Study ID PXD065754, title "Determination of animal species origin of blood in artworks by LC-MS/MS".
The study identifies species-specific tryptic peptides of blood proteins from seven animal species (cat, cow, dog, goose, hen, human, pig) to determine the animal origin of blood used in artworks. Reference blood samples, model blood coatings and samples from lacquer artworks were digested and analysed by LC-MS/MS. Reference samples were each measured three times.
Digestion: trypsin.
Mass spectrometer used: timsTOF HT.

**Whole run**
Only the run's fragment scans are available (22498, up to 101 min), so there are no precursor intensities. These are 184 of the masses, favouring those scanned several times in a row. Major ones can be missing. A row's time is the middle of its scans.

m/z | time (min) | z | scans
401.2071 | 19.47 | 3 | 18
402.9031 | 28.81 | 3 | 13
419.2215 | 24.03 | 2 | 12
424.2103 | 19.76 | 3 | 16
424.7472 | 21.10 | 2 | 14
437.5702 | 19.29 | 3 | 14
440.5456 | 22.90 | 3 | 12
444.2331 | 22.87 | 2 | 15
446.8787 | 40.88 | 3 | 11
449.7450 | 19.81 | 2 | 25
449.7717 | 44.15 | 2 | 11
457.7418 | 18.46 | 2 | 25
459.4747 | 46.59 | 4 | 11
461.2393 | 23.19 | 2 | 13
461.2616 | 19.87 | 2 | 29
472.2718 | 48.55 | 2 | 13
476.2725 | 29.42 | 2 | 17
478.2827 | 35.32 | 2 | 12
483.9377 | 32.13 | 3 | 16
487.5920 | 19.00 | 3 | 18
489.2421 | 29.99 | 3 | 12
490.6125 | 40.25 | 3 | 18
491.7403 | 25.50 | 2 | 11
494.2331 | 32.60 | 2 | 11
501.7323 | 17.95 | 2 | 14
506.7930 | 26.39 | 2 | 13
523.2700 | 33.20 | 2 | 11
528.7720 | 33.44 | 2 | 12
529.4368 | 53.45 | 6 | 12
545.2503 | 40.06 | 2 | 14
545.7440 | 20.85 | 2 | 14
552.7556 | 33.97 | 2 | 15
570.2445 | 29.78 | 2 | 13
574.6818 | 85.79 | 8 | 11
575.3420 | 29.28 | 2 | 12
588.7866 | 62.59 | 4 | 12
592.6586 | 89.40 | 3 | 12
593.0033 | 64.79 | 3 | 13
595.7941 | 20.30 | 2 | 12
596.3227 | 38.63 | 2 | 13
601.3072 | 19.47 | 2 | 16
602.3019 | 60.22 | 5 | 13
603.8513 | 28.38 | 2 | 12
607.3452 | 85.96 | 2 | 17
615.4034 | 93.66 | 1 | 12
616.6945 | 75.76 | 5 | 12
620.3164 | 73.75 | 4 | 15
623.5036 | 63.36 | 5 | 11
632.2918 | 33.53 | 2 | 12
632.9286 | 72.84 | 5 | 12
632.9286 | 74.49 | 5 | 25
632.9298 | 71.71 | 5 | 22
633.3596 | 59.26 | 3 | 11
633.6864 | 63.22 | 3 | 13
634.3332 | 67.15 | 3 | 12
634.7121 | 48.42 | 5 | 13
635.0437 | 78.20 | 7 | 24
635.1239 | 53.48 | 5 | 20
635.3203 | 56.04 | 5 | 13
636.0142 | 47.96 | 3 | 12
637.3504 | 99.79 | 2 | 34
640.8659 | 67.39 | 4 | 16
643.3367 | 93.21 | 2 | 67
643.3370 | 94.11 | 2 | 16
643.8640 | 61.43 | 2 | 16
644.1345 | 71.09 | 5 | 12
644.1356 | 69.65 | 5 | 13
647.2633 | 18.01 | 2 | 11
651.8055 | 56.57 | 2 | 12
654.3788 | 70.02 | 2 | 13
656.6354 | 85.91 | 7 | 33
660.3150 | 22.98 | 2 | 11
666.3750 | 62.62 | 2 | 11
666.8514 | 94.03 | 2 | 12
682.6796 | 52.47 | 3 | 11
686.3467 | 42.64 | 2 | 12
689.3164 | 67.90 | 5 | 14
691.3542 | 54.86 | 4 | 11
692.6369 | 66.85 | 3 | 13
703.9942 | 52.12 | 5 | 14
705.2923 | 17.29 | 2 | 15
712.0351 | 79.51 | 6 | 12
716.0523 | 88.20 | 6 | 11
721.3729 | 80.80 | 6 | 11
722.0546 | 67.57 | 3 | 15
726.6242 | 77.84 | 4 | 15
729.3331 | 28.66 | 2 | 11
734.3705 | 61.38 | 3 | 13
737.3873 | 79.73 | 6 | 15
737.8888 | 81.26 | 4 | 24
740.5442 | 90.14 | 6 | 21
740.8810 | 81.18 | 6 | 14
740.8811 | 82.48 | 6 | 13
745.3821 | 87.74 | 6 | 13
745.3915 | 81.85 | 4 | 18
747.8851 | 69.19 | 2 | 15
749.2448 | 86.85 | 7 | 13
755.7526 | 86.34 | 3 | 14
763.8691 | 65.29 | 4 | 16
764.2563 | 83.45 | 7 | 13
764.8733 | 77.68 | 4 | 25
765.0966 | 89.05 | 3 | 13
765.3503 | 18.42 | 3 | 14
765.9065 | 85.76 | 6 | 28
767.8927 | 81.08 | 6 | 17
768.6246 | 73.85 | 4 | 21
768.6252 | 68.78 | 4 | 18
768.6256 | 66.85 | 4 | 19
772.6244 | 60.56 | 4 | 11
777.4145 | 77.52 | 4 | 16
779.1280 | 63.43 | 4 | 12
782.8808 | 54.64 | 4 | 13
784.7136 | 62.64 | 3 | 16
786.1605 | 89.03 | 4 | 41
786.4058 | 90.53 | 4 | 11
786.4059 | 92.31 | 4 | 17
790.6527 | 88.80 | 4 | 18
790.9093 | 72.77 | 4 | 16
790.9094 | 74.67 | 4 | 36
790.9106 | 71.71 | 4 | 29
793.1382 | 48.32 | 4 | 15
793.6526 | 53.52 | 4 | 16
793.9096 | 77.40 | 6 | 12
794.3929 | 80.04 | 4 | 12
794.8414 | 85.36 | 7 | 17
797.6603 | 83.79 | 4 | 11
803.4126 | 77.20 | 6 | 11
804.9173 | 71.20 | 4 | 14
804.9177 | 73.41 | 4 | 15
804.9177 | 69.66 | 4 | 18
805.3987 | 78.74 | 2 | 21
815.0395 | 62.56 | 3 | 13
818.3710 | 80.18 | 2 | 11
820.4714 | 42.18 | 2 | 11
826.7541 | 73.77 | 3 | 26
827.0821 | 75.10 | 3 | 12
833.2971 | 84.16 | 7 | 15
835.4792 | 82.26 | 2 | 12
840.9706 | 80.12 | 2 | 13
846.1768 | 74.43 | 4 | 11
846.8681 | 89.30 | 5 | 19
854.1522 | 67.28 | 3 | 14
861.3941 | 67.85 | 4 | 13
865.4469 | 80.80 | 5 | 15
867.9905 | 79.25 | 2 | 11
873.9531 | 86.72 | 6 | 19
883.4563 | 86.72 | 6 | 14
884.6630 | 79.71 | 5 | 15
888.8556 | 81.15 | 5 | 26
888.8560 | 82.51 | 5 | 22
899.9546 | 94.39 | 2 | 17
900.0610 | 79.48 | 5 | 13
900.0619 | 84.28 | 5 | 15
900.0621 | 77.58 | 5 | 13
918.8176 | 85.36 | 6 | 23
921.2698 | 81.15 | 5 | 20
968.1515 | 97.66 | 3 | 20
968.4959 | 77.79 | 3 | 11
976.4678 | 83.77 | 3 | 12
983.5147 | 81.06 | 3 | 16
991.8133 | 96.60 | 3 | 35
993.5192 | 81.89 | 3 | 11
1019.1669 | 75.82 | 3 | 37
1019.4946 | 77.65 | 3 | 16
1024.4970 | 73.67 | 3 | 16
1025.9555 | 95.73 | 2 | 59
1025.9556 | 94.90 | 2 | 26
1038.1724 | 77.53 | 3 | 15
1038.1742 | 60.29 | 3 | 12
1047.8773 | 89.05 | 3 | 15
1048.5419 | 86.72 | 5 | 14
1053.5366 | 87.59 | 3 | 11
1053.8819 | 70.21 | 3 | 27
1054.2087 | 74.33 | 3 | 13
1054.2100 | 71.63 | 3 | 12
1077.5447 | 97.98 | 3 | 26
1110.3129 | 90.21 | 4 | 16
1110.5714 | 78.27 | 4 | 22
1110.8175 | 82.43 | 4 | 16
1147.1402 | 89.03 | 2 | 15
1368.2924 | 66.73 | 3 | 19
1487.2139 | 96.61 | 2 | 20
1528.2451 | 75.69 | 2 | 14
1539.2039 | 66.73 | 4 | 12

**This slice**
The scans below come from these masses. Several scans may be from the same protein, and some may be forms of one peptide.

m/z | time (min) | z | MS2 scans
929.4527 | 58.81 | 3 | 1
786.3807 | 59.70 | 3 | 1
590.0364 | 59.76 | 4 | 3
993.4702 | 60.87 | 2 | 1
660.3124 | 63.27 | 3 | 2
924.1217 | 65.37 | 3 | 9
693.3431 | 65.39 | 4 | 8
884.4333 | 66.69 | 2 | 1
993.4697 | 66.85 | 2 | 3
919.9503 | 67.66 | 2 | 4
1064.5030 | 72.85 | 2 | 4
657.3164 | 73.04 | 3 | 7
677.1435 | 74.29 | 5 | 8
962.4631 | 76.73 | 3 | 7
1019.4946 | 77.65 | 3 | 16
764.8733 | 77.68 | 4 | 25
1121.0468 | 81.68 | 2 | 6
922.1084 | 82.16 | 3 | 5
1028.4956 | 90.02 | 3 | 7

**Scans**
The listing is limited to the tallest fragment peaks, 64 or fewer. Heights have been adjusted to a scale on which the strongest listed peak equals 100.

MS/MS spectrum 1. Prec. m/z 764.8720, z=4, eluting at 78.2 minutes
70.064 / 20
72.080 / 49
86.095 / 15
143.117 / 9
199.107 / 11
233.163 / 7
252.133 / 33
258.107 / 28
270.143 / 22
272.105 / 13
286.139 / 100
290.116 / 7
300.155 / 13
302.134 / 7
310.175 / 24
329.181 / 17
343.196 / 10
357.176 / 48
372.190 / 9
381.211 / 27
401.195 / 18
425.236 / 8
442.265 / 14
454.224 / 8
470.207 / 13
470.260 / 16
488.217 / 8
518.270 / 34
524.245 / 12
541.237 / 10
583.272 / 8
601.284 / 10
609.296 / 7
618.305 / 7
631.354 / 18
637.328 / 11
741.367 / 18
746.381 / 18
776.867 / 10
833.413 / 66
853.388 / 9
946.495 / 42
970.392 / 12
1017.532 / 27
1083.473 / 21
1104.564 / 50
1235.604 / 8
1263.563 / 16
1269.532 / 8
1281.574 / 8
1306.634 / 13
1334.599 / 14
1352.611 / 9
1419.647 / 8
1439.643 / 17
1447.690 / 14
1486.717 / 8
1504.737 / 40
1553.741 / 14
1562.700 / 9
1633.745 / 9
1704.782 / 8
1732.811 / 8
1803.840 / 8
Proposed peptides:
1) VADALTQ[+0.9840]AVAHMDDLPTAMSALSDLHAYK (prob. 0.85)
2) another sequence or form (prob. 0.15)
Ion assignments:
P immonium 70.064
V immonium 72.080
L/I immonium 86.095
a2 143.117
internal PT 199.107
internal PTA-H2O 252.133
internal ADA 258.107
internal PTA 270.143
internal AMS-H2O 272.105
b3 286.139
internal AMS 290.116
internal DAL 300.155
internal TQ[+0.9840]A 302.134
y2 310.175
a4 329.181
b4 357.176
y3 381.211
a5 442.265
b5 470.260
internal PTAMS 488.217
y4 518.270
y11-H2O²⁺ 609.296
y11²⁺ 618.305
y5 631.354
y6 746.381
b15²⁺ 776.867
y7 833.413
y8 946.495
y9 1017.532
y10 1104.564
y11 1235.604
y12 1306.634
b14 1439.643
y14-H2O 1486.717
y14 1504.737
b17-H2O 1732.811
b18-H2O 1803.840

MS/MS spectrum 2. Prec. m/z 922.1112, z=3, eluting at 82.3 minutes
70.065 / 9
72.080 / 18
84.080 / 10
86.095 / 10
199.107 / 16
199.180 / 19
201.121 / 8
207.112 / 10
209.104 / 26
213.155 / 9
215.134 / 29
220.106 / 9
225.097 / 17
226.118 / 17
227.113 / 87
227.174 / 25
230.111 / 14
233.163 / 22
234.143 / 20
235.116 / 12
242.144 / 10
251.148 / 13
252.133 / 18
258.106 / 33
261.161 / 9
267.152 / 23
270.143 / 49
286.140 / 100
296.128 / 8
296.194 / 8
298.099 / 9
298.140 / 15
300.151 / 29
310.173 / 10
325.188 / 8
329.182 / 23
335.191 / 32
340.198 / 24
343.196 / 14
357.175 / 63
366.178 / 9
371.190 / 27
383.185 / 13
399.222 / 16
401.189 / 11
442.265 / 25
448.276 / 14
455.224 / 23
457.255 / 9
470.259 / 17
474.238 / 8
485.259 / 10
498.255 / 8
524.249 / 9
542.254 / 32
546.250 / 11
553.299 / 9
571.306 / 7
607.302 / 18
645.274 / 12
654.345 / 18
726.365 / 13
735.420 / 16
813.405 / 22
Relative to scan 1, this peptide measures about 292.15 Da lighter. Recurring here: that scan's b3, b4 and b5.
Proposed peptides:
1) VADALTQAVAHMDDLPTAMSALSDLHA (prob. 0.90)
Ion assignments:
P immonium 70.065
V immonium 72.080
L/I immonium 86.095
y2-H2O 209.104
y2 227.113
internal PTA-H2O 252.133
internal ADA 258.106
internal PTA 270.143
b3 286.140
internal LTQ-H2O 325.188
a4 329.182
y3 340.198
internal LTQ 343.196
b4 357.175
internal DLH 366.178
internal ADAL 371.190
a5 442.265
y4 455.224
b5 470.259
y5-H2O 524.249
y5 542.254
b6-H2O 553.299
b6 571.306
y12²⁺ 607.302
y7 726.365
y8 813.405

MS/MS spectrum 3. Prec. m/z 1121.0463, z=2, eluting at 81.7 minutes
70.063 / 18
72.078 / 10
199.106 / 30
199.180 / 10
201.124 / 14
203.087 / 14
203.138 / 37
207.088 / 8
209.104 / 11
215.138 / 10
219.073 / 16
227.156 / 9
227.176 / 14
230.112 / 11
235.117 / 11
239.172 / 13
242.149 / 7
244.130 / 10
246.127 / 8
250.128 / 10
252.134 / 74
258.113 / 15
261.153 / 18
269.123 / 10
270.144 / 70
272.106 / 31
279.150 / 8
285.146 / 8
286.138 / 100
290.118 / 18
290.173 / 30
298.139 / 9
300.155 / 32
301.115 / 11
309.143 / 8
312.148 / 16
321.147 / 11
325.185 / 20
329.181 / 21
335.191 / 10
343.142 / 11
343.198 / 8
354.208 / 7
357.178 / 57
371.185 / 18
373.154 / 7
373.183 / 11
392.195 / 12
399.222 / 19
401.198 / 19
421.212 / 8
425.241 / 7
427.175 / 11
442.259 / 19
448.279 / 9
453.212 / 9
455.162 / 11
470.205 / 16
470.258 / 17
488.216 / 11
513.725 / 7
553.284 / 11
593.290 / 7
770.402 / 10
Compared with scan 2, this peptide measures about 523.23 Da lighter. Recurring here: that scan's b3, b4 and b5. Shifted by that mass: scan 2's y7 to 203.138 (y2 here), y8 to 290.173 (y3 here).
Proposed peptides:
1) VADALTQAVAHMDDLPTAMSAL (prob. 0.70)
2) another sequence or form (prob. 0.30)
Ion assignments:
P immonium 70.063
V immonium 72.078
y2 203.138
internal AVA 242.149
internal PTA-H2O 252.134
internal PTA 270.144
internal AMS-H2O 272.106
b3 286.138
internal AMS 290.118
y3 290.173
internal DAL 300.155
internal LTQ-H2O 325.185
a4 329.181
internal LTQ 343.198
b4 357.178
y4 421.212
b5 470.258
internal PTAMS 488.216
y6 593.290
b8 770.402

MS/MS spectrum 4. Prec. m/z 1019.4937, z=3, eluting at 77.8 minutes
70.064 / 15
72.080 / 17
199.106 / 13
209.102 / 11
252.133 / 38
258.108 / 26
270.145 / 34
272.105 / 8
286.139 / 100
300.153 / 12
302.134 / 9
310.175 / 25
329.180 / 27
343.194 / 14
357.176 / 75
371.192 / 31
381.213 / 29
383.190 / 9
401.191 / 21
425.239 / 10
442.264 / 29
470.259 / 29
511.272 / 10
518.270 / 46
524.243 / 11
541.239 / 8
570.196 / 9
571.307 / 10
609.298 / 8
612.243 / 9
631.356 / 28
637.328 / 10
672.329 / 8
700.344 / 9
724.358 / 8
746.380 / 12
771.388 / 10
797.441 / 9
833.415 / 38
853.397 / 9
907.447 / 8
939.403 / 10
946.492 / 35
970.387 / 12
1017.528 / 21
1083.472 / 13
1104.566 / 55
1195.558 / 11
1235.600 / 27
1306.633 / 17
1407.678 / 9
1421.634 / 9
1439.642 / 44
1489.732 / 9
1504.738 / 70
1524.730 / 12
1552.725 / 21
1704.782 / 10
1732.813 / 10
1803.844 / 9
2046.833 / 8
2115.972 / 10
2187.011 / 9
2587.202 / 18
Same neutral mass as scan 1, at another charge and at about the same time. Shared peaks include scan 1's y6, y7, y8, y9, y10, y11, y12 and y14.
Proposed peptides:
1) VADALTQ[+0.9840]AVAHMDDLPTAMSALSDLHAYK (prob. 0.99)
Ion assignments:
P immonium 70.064
V immonium 72.080
internal PT 199.106
internal AH 209.102
internal PTA-H2O 252.133
internal ADA 258.108
internal PTA 270.145
b3 286.139
internal DAL 300.153
internal TQ[+0.9840]A 302.134
y2 310.175
a4 329.180
b4 357.176
internal ADAL 371.192
y3 381.213
a5 442.264
b5 470.259
y4 518.270
b6 571.307
y11-H2O²⁺ 609.298
y5 631.356
b7 700.344
y6 746.380
b8 771.388
y7 833.415
y8 946.492
y9 1017.528
y10 1104.566
y11 1235.600
y12 1306.633
y13 1407.678
b14-H2O 1421.634
b14 1439.642
y14 1504.738
a15 1524.730
b15 1552.725
b17-H2O 1732.813
b18-H2O 1803.844
y19 2115.972
y20 2187.011
y24 2587.202

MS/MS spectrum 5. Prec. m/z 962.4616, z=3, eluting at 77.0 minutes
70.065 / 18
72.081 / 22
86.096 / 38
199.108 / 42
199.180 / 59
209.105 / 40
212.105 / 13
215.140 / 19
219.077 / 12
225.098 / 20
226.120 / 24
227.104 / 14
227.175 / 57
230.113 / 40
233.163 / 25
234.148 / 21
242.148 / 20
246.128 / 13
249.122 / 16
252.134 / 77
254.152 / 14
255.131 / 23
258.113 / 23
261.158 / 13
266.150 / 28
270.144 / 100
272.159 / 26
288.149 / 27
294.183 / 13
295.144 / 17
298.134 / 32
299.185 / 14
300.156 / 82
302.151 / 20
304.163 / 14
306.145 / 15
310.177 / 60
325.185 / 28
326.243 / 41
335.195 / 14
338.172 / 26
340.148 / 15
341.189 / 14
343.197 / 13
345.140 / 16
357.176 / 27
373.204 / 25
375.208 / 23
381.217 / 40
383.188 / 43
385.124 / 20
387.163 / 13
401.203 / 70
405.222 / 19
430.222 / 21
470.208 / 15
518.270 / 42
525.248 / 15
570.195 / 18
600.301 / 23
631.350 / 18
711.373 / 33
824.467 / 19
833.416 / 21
Relative to scan 1, this peptide measures about 171.10 Da lighter. The peaks in common include that scan's y2, y3, y4, y5 and y7.
Proposed peptides:
1) DALTQAVAHMDDLPTAMSALSDLHAYK (prob. 0.90)
Ion assignments:
P immonium 70.065
V immonium 72.081
L/I immonium 86.096
internal AVA 242.148
internal PTA-H2O 252.134
internal PTA 270.144
a3 272.159
b3 300.156
y2 310.177
internal LTQ-H2O 325.185
internal LTQ 343.197
y3 381.217
b4-H2O 383.188
b4 401.203
y4 518.270
b6 600.301
y5 631.350
y7 833.416

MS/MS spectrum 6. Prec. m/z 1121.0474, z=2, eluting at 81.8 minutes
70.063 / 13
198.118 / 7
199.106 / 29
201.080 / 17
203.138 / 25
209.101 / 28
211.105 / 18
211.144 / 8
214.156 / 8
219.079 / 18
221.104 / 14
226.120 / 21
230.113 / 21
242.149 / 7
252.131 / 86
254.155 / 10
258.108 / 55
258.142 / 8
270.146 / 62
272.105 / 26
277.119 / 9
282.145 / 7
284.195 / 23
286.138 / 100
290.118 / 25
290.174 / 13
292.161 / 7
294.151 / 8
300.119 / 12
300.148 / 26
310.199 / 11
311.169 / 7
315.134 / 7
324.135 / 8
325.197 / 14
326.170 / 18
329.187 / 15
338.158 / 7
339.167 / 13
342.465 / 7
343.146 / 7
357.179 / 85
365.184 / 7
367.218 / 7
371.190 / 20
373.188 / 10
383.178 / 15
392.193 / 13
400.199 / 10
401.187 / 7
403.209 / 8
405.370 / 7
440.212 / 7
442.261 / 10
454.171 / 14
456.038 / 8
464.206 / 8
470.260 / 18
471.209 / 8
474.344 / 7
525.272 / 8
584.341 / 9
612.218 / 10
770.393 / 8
Proposed peptides:
1) VADALTQAVAHMDDLPTAMSAL (prob. 0.40)
2) another sequence or form (prob. 0.60)
Ion assignments:
P immonium 70.063
y2 203.138
internal AVA 242.149
internal PTA-H2O 252.131
internal ADA 258.108
a3 258.142
internal PTA 270.146
internal AMS-H2O 272.105
b3 286.138
internal AMS 290.118
y3 290.174
internal DLP 326.170
b4-H2O 339.167
b4 357.179
internal ADAL 371.190
internal PTAM 401.187
y4-H2O 403.209
a5 442.261
b5 470.260
b8 770.393

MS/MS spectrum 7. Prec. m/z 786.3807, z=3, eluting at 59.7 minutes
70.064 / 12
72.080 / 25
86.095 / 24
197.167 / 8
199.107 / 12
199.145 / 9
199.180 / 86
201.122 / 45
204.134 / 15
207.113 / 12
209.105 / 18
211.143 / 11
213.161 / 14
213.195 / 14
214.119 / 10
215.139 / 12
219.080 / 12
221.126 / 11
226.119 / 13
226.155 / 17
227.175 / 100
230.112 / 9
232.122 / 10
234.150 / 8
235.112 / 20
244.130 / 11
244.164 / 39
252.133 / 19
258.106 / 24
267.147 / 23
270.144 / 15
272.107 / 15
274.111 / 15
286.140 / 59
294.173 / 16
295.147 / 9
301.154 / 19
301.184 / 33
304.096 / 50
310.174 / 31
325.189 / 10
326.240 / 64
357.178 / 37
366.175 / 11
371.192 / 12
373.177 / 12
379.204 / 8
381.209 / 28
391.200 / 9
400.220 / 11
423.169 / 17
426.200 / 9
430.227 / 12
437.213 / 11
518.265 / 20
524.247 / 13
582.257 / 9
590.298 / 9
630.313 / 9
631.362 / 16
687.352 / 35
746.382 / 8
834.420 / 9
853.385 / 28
Compared with scan 5, the neutral mass is about 528.24 Da lighter. Recurring here: that scan's y2, y3, y4 and y5.
Proposed peptides:
1) AVAHMDDLPTAMSALSDLHAYK (prob. 0.75)
2) another sequence or form (prob. 0.25)
Ion assignments:
P immonium 70.064
V immonium 72.080
L/I immonium 86.095
y2 310.174
b4 379.204
y3 381.209
y4 518.265
y5 631.362
y6 746.382
b8 853.385

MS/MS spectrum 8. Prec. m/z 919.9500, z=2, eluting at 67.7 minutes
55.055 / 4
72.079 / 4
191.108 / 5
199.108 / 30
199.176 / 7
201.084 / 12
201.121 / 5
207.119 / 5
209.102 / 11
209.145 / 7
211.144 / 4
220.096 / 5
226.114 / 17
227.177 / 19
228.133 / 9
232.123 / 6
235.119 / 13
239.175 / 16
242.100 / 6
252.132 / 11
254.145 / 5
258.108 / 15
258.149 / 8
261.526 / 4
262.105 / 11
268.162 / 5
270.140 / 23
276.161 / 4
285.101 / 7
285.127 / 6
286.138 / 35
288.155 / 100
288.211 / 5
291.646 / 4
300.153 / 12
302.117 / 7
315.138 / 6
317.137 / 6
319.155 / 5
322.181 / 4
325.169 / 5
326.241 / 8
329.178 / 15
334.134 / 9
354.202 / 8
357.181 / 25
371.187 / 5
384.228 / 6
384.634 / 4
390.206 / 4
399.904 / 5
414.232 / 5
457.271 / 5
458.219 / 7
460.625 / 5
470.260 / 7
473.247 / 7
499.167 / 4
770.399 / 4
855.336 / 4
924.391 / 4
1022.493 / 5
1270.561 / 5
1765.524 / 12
Relative to scan 2, the neutral mass is about 925.43 Da lighter. The peaks in common include scan 2's b3, b4 and b5.
Proposed peptides:
1) VADALTQAVAHMDDLPTA (prob. 0.70)
2) another sequence or form (prob. 0.30)
Ion assignments:
V immonium 72.079
internal ADA 258.108
a3 258.149
y3-H2O 270.140
b3 286.138
y3 288.155
internal DAL 300.153
b4 357.181
internal ALTQ 414.232
b5 470.260
b8 770.399

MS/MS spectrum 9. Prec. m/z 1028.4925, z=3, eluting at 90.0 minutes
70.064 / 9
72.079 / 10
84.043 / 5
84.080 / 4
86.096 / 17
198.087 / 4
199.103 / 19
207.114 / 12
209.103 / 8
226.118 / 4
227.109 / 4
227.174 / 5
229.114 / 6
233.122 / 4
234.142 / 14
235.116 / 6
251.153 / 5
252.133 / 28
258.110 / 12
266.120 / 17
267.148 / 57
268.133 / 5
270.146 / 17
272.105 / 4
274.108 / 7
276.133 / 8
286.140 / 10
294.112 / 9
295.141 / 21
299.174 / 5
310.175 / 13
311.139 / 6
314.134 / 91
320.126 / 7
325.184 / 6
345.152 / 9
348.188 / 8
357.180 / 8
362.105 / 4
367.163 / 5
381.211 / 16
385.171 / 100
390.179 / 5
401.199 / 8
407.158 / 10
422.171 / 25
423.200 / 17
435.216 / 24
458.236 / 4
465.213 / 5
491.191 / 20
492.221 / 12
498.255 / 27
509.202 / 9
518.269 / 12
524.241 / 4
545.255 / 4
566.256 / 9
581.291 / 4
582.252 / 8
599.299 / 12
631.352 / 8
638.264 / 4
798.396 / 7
Proposed peptides:
1) [+27.9949]-VADALTQAVAHMDDLPTAMSALSDLHAYK (prob. 0.40)
2) another sequence or form (prob. 0.60)
Ion assignments:
P immonium 70.064
V immonium 72.079
Q-NH3 immonium 84.043
K-NH3 immonium 84.080
L/I immonium 86.096
internal AH 209.103
internal PTA-H2O 252.133
internal PTA 270.146
a3 286.140
y2 310.175
b3 314.134
b4-H2O 367.163
y3 381.211
b4 385.171
internal DALT 401.199
b5 498.255
y4 518.269
b6-H2O 581.291
b6 599.299
y5 631.352
b8 798.396

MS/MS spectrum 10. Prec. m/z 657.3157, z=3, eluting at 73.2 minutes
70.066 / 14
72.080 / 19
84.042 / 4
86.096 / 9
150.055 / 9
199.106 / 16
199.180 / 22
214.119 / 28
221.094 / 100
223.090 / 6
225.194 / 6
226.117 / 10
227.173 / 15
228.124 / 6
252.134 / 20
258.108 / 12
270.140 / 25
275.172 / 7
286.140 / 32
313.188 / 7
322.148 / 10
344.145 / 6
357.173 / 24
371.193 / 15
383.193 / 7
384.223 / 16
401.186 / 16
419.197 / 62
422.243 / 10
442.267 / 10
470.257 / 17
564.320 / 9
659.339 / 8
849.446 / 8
Compared with scan 2, the neutral mass is about 794.39 Da lighter. Recurring here: scan 2's b3, b4 and b5.
Proposed peptides:
1) VADALTQAVAHMDDLPTAM (prob. 0.90)
Ion assignments:
P immonium 70.066
V immonium 72.080
L/I immonium 86.096
internal PT 199.106
y2 221.094
internal ADA 258.108
b3 286.140
y3 322.148
internal DDL 344.145
b4 357.173
internal ADAL 371.193
y4-H2O 401.186
y4 419.197
a5 442.267
b5 470.257

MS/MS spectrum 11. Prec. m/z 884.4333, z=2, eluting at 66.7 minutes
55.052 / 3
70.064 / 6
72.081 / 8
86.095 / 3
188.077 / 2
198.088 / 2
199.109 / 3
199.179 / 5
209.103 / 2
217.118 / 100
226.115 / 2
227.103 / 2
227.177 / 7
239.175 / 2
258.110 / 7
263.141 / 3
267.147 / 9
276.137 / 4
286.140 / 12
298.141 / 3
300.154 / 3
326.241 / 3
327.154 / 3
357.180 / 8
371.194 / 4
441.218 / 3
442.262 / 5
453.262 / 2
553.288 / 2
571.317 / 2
Against scan 10, this peptide measures about 202.07 Da lighter. The peaks in common include that scan's b3 and b4. Moved by the same mass: that scan's y4 to 217.118 (y2 here).
Proposed peptides:
1) VADALTQAVAHMDDLPT (prob. 0.65)
2) another sequence or form (prob. 0.35)
Ion assignments:
P immonium 70.064
V immonium 72.081
L/I immonium 86.095
y2-H2O 199.109
internal AH 209.103
y2 217.118
internal ADA 258.110
b3 286.140
internal DAL 300.154
b4 357.180
internal ADAL 371.194
b6-H2O 553.288
b6 571.317

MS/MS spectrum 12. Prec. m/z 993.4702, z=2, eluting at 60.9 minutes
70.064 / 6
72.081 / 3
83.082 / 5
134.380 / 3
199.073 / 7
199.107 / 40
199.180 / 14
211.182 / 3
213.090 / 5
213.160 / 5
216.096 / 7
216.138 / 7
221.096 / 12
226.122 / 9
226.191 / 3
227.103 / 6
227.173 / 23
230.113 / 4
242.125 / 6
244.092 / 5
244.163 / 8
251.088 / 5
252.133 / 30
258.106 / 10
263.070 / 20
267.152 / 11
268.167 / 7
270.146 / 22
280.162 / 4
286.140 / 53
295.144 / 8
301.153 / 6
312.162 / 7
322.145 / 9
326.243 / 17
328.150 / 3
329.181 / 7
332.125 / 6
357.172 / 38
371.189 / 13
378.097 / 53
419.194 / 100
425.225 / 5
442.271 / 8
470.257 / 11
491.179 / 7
Proposed peptides: not identified

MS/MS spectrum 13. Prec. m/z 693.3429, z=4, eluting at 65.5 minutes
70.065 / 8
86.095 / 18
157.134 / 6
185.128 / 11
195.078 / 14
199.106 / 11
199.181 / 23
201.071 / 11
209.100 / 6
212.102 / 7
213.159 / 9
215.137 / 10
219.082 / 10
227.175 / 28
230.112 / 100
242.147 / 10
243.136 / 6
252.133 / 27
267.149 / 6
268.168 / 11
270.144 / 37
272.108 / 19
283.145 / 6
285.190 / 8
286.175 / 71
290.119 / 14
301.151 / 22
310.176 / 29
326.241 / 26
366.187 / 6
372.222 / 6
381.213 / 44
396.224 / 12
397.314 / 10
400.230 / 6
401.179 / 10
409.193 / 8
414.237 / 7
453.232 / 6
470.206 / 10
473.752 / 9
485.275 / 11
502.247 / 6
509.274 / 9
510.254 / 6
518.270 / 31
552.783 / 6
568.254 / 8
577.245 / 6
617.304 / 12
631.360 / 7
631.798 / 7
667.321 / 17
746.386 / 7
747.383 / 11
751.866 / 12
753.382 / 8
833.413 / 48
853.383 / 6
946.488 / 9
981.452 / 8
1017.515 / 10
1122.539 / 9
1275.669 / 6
Relative to scan 5, this peptide measures about 115.02 Da lighter. The peaks in common include that scan's y2, y3, y4, y5 and y7. Shifted by that mass: that scan's b4 to 286.175 (b3 here), b6 to 485.275 (b5 here).
Proposed peptides:
1) ALTQAVAHMDDLPTAMSALSDLHAYK (prob. 0.99)
Ion assignments:
P immonium 70.065
L/I immonium 86.095
a2 157.134
b2 185.128
internal PT 199.106
internal TQ-H2O 212.102
internal LT 215.137
internal TQ 230.112
internal AVA 242.147
internal PTA-H2O 252.133
b3-H2O 268.168
internal PTA 270.144
internal AMS-H2O 272.108
b3 286.175
internal AMS 290.119
internal TQA 301.151
y2 310.176
y3 381.213
b4-H2O 396.224
b4 414.237
b9-H2O²⁺ 453.232
y8²⁺ 473.752
b5 485.275
y14³⁺ 502.247
y9²⁺ 509.274
y4 518.270
y10²⁺ 552.783
b11-H2O²⁺ 568.254
y5 631.360
y6 746.386
y7 833.413
y8 946.488
y18-NH3²⁺ 981.452

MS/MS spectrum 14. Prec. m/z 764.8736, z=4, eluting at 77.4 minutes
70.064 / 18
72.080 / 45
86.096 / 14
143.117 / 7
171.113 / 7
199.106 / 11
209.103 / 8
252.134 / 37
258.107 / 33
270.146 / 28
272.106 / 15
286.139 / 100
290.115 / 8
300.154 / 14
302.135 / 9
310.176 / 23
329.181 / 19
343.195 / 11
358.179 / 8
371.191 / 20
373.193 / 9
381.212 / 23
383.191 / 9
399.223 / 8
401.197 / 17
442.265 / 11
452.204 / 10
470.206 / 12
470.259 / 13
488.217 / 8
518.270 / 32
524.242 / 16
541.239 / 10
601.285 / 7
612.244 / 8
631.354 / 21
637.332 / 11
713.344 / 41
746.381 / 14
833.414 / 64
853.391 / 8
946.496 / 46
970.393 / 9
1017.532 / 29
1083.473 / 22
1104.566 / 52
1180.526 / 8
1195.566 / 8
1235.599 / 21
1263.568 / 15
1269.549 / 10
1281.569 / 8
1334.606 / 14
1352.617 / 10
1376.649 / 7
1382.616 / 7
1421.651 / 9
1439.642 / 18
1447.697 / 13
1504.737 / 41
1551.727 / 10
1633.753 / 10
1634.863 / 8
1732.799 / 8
Same neutral mass as scan 4, in a different charge state and at about the same time. Recurring here: scan 4's y5, y6, y7, y8, y9, y10, y11 and y14.
Proposed peptides:
1) VADALTQ[+0.9840]AVAHMDDLPTAMSALSDLHAYK (prob. 0.75)
2) VADALTQAVAHMDDLPTAMSALSDLHAYK picked at isotope +1 (prob. 0.15)
3) another sequence or form (prob. 0.10)
A deamidated peptide is hard to tell from a heavier isotope of the unmodified one.
Ion assignments (first sequence):
P immonium 70.064
V immonium 72.080
L/I immonium 86.096
a2 143.117
b2 171.113
internal PT 199.106
internal AH 209.103
internal PTA-H2O 252.134
internal ADA 258.107
internal PTA 270.146
internal AMS-H2O 272.106
b3 286.139
internal AMS 290.115
internal DAL 300.154
internal TQ[+0.9840]A 302.135
y2 310.176
internal ADAL 371.191
y3 381.212
a5 442.265
b5 470.259
internal PTAMS 488.217
y4 518.270
y5 631.354
y6 746.381
y7 833.414
y8 946.496
y9 1017.532
y10 1104.566
y11 1235.599
b14 1439.642
y14 1504.737

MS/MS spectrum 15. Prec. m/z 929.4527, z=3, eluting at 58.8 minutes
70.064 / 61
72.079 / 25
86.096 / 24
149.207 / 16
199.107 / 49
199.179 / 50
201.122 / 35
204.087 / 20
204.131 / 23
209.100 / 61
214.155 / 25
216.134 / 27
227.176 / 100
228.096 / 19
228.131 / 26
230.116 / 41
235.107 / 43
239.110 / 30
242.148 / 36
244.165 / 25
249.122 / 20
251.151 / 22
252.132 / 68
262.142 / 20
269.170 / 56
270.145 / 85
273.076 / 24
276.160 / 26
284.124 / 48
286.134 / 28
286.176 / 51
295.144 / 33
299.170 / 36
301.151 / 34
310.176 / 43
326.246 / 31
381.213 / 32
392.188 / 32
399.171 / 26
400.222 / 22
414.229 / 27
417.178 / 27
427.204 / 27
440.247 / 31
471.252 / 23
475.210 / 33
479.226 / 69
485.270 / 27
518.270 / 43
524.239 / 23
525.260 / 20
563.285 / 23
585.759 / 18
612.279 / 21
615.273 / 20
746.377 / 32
Compared with scan 13, this peptide measures about 15.99 Da heavier. The peaks in common include scan 13's b3, b4, b5, y2, y3, y4 and y6.
Proposed peptides:
1) ALTQAVAHMDDLPTAM[+15.9949]SALSDLHAYK (prob. 0.50)
2) ALTQAVAHM[+15.9949]DDLPTAMSALSDLHAYK (prob. 0.20)
3) another sequence or form (prob. 0.30)
These differ only in where the modification sits.
Ion assignments (first sequence):
P immonium 70.064
V immonium 72.079
L/I immonium 86.096
b3 286.176
y2 310.176
y3 381.213
b4 414.229
b5 485.270
y4 518.270
y6 746.377

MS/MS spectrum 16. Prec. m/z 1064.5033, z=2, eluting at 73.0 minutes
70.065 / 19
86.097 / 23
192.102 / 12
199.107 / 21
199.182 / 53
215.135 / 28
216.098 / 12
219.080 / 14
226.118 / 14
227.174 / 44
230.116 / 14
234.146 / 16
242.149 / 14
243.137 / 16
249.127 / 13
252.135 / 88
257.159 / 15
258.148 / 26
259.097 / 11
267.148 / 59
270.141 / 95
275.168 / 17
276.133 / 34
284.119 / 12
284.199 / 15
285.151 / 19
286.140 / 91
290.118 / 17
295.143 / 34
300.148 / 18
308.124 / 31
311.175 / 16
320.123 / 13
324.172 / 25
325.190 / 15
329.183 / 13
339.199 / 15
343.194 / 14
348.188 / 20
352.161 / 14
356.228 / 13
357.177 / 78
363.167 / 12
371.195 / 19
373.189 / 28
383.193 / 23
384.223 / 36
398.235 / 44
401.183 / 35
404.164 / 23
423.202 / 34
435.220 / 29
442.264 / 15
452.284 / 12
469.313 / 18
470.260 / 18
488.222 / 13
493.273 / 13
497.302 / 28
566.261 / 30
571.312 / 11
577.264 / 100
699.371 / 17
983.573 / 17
Against scan 10, this peptide measures about 158.07 Da heavier. Shared peaks include that scan's b3, b4 and b5. Moved by the same mass: scan 10's y4 to 577.264 (y6 here).
Proposed peptides:
1) VADALTQAVAHMDDLPTAMSA (prob. 0.60)
2) another sequence or form (prob. 0.40)
Ion assignments:
P immonium 70.065
L/I immonium 86.097
internal AVA 242.149
a3 258.148
b3 286.140
y3-H2O 290.118
y3 308.124
a4 329.183
b4 357.177
internal ADAL 371.195
internal PTAM 401.183
a5 442.264
b5 470.260
b6 571.312
y6 577.264
b7 699.371

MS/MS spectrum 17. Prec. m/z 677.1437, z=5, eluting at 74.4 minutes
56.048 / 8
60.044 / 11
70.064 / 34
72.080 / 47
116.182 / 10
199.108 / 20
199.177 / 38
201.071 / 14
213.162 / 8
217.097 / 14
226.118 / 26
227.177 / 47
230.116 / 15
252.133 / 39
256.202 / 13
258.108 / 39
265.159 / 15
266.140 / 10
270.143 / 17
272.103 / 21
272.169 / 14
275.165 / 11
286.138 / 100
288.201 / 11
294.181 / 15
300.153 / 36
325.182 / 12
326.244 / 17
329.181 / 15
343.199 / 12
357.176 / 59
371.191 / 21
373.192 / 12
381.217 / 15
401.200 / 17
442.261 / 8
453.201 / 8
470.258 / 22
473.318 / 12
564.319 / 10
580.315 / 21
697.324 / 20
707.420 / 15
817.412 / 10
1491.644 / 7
Proposed peptides:
1) VADALTQAVAHMDDLPTAMSALSDLHAYK[+57.0215]LR (prob. 0.40)
2) another sequence or form (prob. 0.60)
Ion assignments:
S immonium 60.044
P immonium 70.064
V immonium 72.080
internal PTA-H2O 252.133
internal ADA 258.108
internal PTA 270.143
b3 286.138
y2 288.201
internal DAL 300.153
a4 329.181
internal LTQ 343.199
b4 357.176
internal ADAL 371.191
internal DALT 401.200
a5 442.261
b5 470.258
y3 473.318
y9²⁺ 580.315
y5 707.420

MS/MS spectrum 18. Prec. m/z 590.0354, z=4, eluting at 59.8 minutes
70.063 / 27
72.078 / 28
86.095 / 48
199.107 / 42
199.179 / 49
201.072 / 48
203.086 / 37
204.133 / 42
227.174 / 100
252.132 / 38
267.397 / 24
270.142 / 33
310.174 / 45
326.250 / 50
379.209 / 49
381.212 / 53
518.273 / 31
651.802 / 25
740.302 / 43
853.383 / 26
Against scan 13, this peptide measures about 413.23 Da lighter. Shared peaks include that scan's y2, y3 and y4.
Proposed peptides:
1) AVAHMDDLPTAMSALSDLHAYK (prob. 0.90)
Ion assignments:
P immonium 70.063
V immonium 72.078
L/I immonium 86.095
internal PT 199.107
internal AM 203.086
internal PTA-H2O 252.132
internal PTA 270.142
y2 310.174
b4 379.209
y3 381.212
y4 518.273
b7 740.302
b8 853.383

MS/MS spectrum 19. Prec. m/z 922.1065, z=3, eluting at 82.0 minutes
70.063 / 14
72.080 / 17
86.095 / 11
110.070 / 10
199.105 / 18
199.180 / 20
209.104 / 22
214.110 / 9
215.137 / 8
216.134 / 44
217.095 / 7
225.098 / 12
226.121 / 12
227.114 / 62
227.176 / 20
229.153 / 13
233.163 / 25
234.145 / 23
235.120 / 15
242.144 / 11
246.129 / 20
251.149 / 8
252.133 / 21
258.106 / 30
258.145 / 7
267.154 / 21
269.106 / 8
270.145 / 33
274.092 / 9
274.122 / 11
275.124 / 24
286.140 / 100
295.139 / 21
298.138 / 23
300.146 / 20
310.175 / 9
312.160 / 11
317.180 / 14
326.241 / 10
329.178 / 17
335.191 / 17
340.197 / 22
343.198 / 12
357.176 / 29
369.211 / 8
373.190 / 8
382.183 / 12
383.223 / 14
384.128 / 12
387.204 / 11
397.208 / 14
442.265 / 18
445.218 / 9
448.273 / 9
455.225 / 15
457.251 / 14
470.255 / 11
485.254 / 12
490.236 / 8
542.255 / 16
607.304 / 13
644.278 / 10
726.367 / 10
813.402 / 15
The same precursor as scan 2 and at about the same time. The peaks in common include scan 2's b5, y2, y3, y4, y5, y7, y8 and y12²⁺.
Proposed peptides:
1) VADALTQAVAHMDDLPTAMSALSDLHA (prob. 0.90)
Ion assignments:
P immonium 70.063
V immonium 72.080
L/I immonium 86.095
H immonium 110.070
y2-H2O 209.104
y2 227.114
internal PTA-H2O 252.133
internal ADA 258.106
a3 258.145
internal PTA 270.145
b3 286.140
y3 340.197
internal LTQ 343.198
b4 357.176
a5 442.265
y4 455.225
b5 470.255
y5 542.255
y12²⁺ 607.304
y7 726.367
y8 813.402

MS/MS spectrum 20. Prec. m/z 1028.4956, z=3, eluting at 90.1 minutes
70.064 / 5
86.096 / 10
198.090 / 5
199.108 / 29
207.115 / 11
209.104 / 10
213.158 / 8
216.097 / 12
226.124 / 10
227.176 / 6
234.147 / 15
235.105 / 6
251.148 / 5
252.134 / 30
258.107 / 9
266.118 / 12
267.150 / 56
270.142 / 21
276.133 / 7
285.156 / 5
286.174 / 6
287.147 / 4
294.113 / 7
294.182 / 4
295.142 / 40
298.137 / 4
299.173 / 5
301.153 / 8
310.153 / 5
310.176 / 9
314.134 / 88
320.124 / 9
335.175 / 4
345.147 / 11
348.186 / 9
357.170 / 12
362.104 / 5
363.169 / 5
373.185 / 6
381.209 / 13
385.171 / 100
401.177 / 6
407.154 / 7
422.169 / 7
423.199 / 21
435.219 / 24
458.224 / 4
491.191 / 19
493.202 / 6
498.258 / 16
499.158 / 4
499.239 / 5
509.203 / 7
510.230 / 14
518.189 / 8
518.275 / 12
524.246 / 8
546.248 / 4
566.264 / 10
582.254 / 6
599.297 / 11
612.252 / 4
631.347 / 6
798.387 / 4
Proposed peptides:
1) [+27.9949]-VADALTQAVAHMDDLPTAMSALSDLHAYK (prob. 0.40)
2) another sequence or form (prob. 0.60)
Ion assignments:
P immonium 70.064
L/I immonium 86.096
b2 199.108
internal PTA-H2O 252.134
internal ADA 258.107
internal PTA 270.142
internal ALT 286.174
internal QAV 299.173
internal TQA 301.153
y2 310.176
b3 314.134
internal MDD 362.104
y3 381.209
b4 385.171
b5 498.258
internal HMDD 499.158
y4 518.275
b6 599.297
y5 631.347
b8 798.387

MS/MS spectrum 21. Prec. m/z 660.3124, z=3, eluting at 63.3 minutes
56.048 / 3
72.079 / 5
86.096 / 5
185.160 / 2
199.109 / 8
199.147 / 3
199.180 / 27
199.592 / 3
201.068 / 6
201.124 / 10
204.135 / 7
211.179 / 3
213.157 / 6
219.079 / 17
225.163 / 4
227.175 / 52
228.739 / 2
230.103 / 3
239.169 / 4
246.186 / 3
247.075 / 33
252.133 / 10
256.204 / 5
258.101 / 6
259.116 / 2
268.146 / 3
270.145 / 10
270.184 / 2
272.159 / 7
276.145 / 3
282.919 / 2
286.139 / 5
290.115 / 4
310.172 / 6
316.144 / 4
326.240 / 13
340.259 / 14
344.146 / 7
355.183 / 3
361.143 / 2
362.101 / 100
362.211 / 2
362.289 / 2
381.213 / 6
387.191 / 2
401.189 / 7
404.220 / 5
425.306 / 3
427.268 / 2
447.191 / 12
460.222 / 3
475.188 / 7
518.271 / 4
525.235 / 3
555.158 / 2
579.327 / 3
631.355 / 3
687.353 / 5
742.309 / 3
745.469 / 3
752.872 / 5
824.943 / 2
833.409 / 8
Relative to scan 18, this peptide measures about 378.20 Da lighter. Recurring here: scan 18's y2, y3 and y4. Moved by the same mass: that scan's b7 to 362.101 (b3 here), b8 to 475.188 (b4 here).
Proposed peptides:
1) MDDLPTAMSALSDLHAYK (prob. 0.90)
Ion assignments:
L/I immonium 86.096
a2 219.079
b2 247.075
internal PTA-H2O 252.133
internal PTA 270.145
internal SAL 272.159
internal AMS 290.115
y2 310.172
internal DDL 344.146
b3 362.101
y3 381.213
a4 447.191
b4 475.188
y4 518.271
y5 631.355
y14²⁺ 752.872
y7 833.409

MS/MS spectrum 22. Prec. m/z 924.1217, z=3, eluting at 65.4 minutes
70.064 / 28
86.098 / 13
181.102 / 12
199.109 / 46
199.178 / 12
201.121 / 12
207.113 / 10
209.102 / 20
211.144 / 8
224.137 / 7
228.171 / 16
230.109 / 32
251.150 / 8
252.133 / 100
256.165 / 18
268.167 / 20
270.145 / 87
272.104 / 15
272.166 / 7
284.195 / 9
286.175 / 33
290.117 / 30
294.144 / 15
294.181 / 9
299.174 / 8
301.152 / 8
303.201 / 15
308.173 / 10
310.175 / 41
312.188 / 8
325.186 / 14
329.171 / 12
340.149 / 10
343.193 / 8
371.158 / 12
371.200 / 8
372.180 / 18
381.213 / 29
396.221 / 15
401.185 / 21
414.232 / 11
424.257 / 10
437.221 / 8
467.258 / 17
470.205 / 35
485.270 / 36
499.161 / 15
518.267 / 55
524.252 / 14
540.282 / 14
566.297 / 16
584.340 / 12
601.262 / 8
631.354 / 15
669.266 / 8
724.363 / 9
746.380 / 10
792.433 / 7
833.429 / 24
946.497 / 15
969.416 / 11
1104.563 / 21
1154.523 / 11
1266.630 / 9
The same neutral mass as scan 13, at another charge and at about the same time. The peaks in common include scan 13's b4, b5, y2, y3, y4, y5, y6 and y8.
Proposed peptides:
1) ALTQAVAHMDDLPTAMSALSDLHAYK (prob. 0.99)
Ion assignments:
P immonium 70.064
L/I immonium 86.098
internal PTA-H2O 252.133
b3-H2O 268.167
internal PTA 270.145
internal AMS-H2O 272.104
b3 286.175
internal AMS 290.117
internal LPT-H2O 294.181
internal TQA 301.152
internal VAH 308.173
y2 310.175
internal LPT 312.188
internal LTQ-H2O 325.186
internal LTQ 343.193
y3 381.213
b4-H2O 396.221
internal PTAM 401.185
b4 414.232
b5-H2O 467.258
b5 485.270
internal HMDD 499.161
y4 518.267
b6 584.340
y5 631.354
y6 746.380
b8 792.433
y8 946.497
y10 1104.563

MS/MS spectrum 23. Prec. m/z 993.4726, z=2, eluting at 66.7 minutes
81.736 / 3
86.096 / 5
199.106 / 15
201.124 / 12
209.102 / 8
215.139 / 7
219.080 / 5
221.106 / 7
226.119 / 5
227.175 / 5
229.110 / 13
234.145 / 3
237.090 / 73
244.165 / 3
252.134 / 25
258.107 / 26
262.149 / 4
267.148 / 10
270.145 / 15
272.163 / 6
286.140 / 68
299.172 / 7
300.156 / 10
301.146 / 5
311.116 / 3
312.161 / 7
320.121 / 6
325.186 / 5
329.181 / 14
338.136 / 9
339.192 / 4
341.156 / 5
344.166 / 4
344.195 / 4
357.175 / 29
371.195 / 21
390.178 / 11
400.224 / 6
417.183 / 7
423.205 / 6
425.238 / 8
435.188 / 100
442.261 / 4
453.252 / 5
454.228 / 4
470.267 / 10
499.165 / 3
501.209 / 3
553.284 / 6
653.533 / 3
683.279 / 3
Proposed peptides:
1) VADALTQAVAHMDDLPTAM[+15.9949] (prob. 0.25)
2) VADALTQAVAHMDDLP[+15.9949]TAM (prob. 0.05)
3) another sequence or form (prob. 0.70)
These differ only in where the modification sits.
Ion assignments (first sequence):
L/I immonium 86.096
internal PT 199.106
internal AH 209.102
internal LT 215.139
y2-H2O 219.080
y2 237.090
internal PTA-H2O 252.134
internal ADA 258.107
internal PTA 270.145
b3 286.140
internal QAV 299.172
internal DAL 300.156
y3-H2O 320.121
a4 329.181
y3 338.136
b4 357.175
y4-H2O 417.183
y4 435.188

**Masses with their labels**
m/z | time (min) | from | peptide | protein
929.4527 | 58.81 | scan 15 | ALTQAVAHMDDLPTAM[+15.9949]SALSDLHAYK (uncertain) | HBA (or a close relative), if the peptide is right
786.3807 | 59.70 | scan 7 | AVAHMDDLPTAMSALSDLHAYK (uncertain) | HBA (or a close relative), if the peptide is right
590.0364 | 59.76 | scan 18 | AVAHMDDLPTAMSALSDLHAYK | HBA (or a close relative)
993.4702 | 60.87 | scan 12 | unknown | -
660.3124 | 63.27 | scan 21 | MDDLPTAMSALSDLHAYK | HBA (or a close relative)
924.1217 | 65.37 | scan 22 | ALTQAVAHMDDLPTAMSALSDLHAYK | HBA (or a close relative)
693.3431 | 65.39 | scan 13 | ALTQAVAHMDDLPTAMSALSDLHAYK | HBA (or a close relative)
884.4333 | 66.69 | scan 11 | VADALTQAVAHMDDLPT (uncertain) | HBA (or a close relative), if the peptide is right
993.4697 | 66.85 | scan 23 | VADALTQAVAHMDDLPTAM[+15.9949] (only a guess) | HBA (or a close relative), if the peptide is right
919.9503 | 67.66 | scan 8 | VADALTQAVAHMDDLPTA (uncertain) | HBA (or a close relative), if the peptide is right
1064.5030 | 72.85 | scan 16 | VADALTQAVAHMDDLPTAMSA (uncertain) | HBA (or a close relative), if the peptide is right
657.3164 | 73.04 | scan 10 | VADALTQAVAHMDDLPTAM | HBA (or a close relative)
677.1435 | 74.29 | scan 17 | VADALTQAVAHMDDLPTAMSALSDLHAYK[+57.0215]LR (only a guess) | HBA (or a close relative), if the peptide is right
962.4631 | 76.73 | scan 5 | DALTQAVAHMDDLPTAMSALSDLHAYK | HBA (or a close relative)
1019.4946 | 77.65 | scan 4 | VADALTQ[+0.9840]AVAHMDDLPTAMSALSDLHAYK | HBA (or a close relative)
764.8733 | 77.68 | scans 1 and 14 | VADALTQ[+0.9840]AVAHMDDLPTAMSALSDLHAYK | HBA (or a close relative)
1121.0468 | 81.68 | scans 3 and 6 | VADALTQAVAHMDDLPTAMSAL (uncertain) | HBA (or a close relative), if the peptide is right
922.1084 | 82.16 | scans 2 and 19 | VADALTQAVAHMDDLPTAMSALSDLHA | HBA (or a close relative)
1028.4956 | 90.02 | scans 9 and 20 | [+27.9949]-VADALTQAVAHMDDLPTAMSALSDLHAYK (only a guess) | HBA (or a close relative), if the peptide is right

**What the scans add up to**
- Scans 1, 2, 4, 5, 10, 13, 14, 18, 19, 21 and 22: 7 peptides of Hemoglobin subunit alpha (HBA, P07405). These scans cover residues 62-90 of its 141 residues. Scans 3, 6, 7, 8, 9, 11, 15, 16, 17, 20 and 23 may belong here too.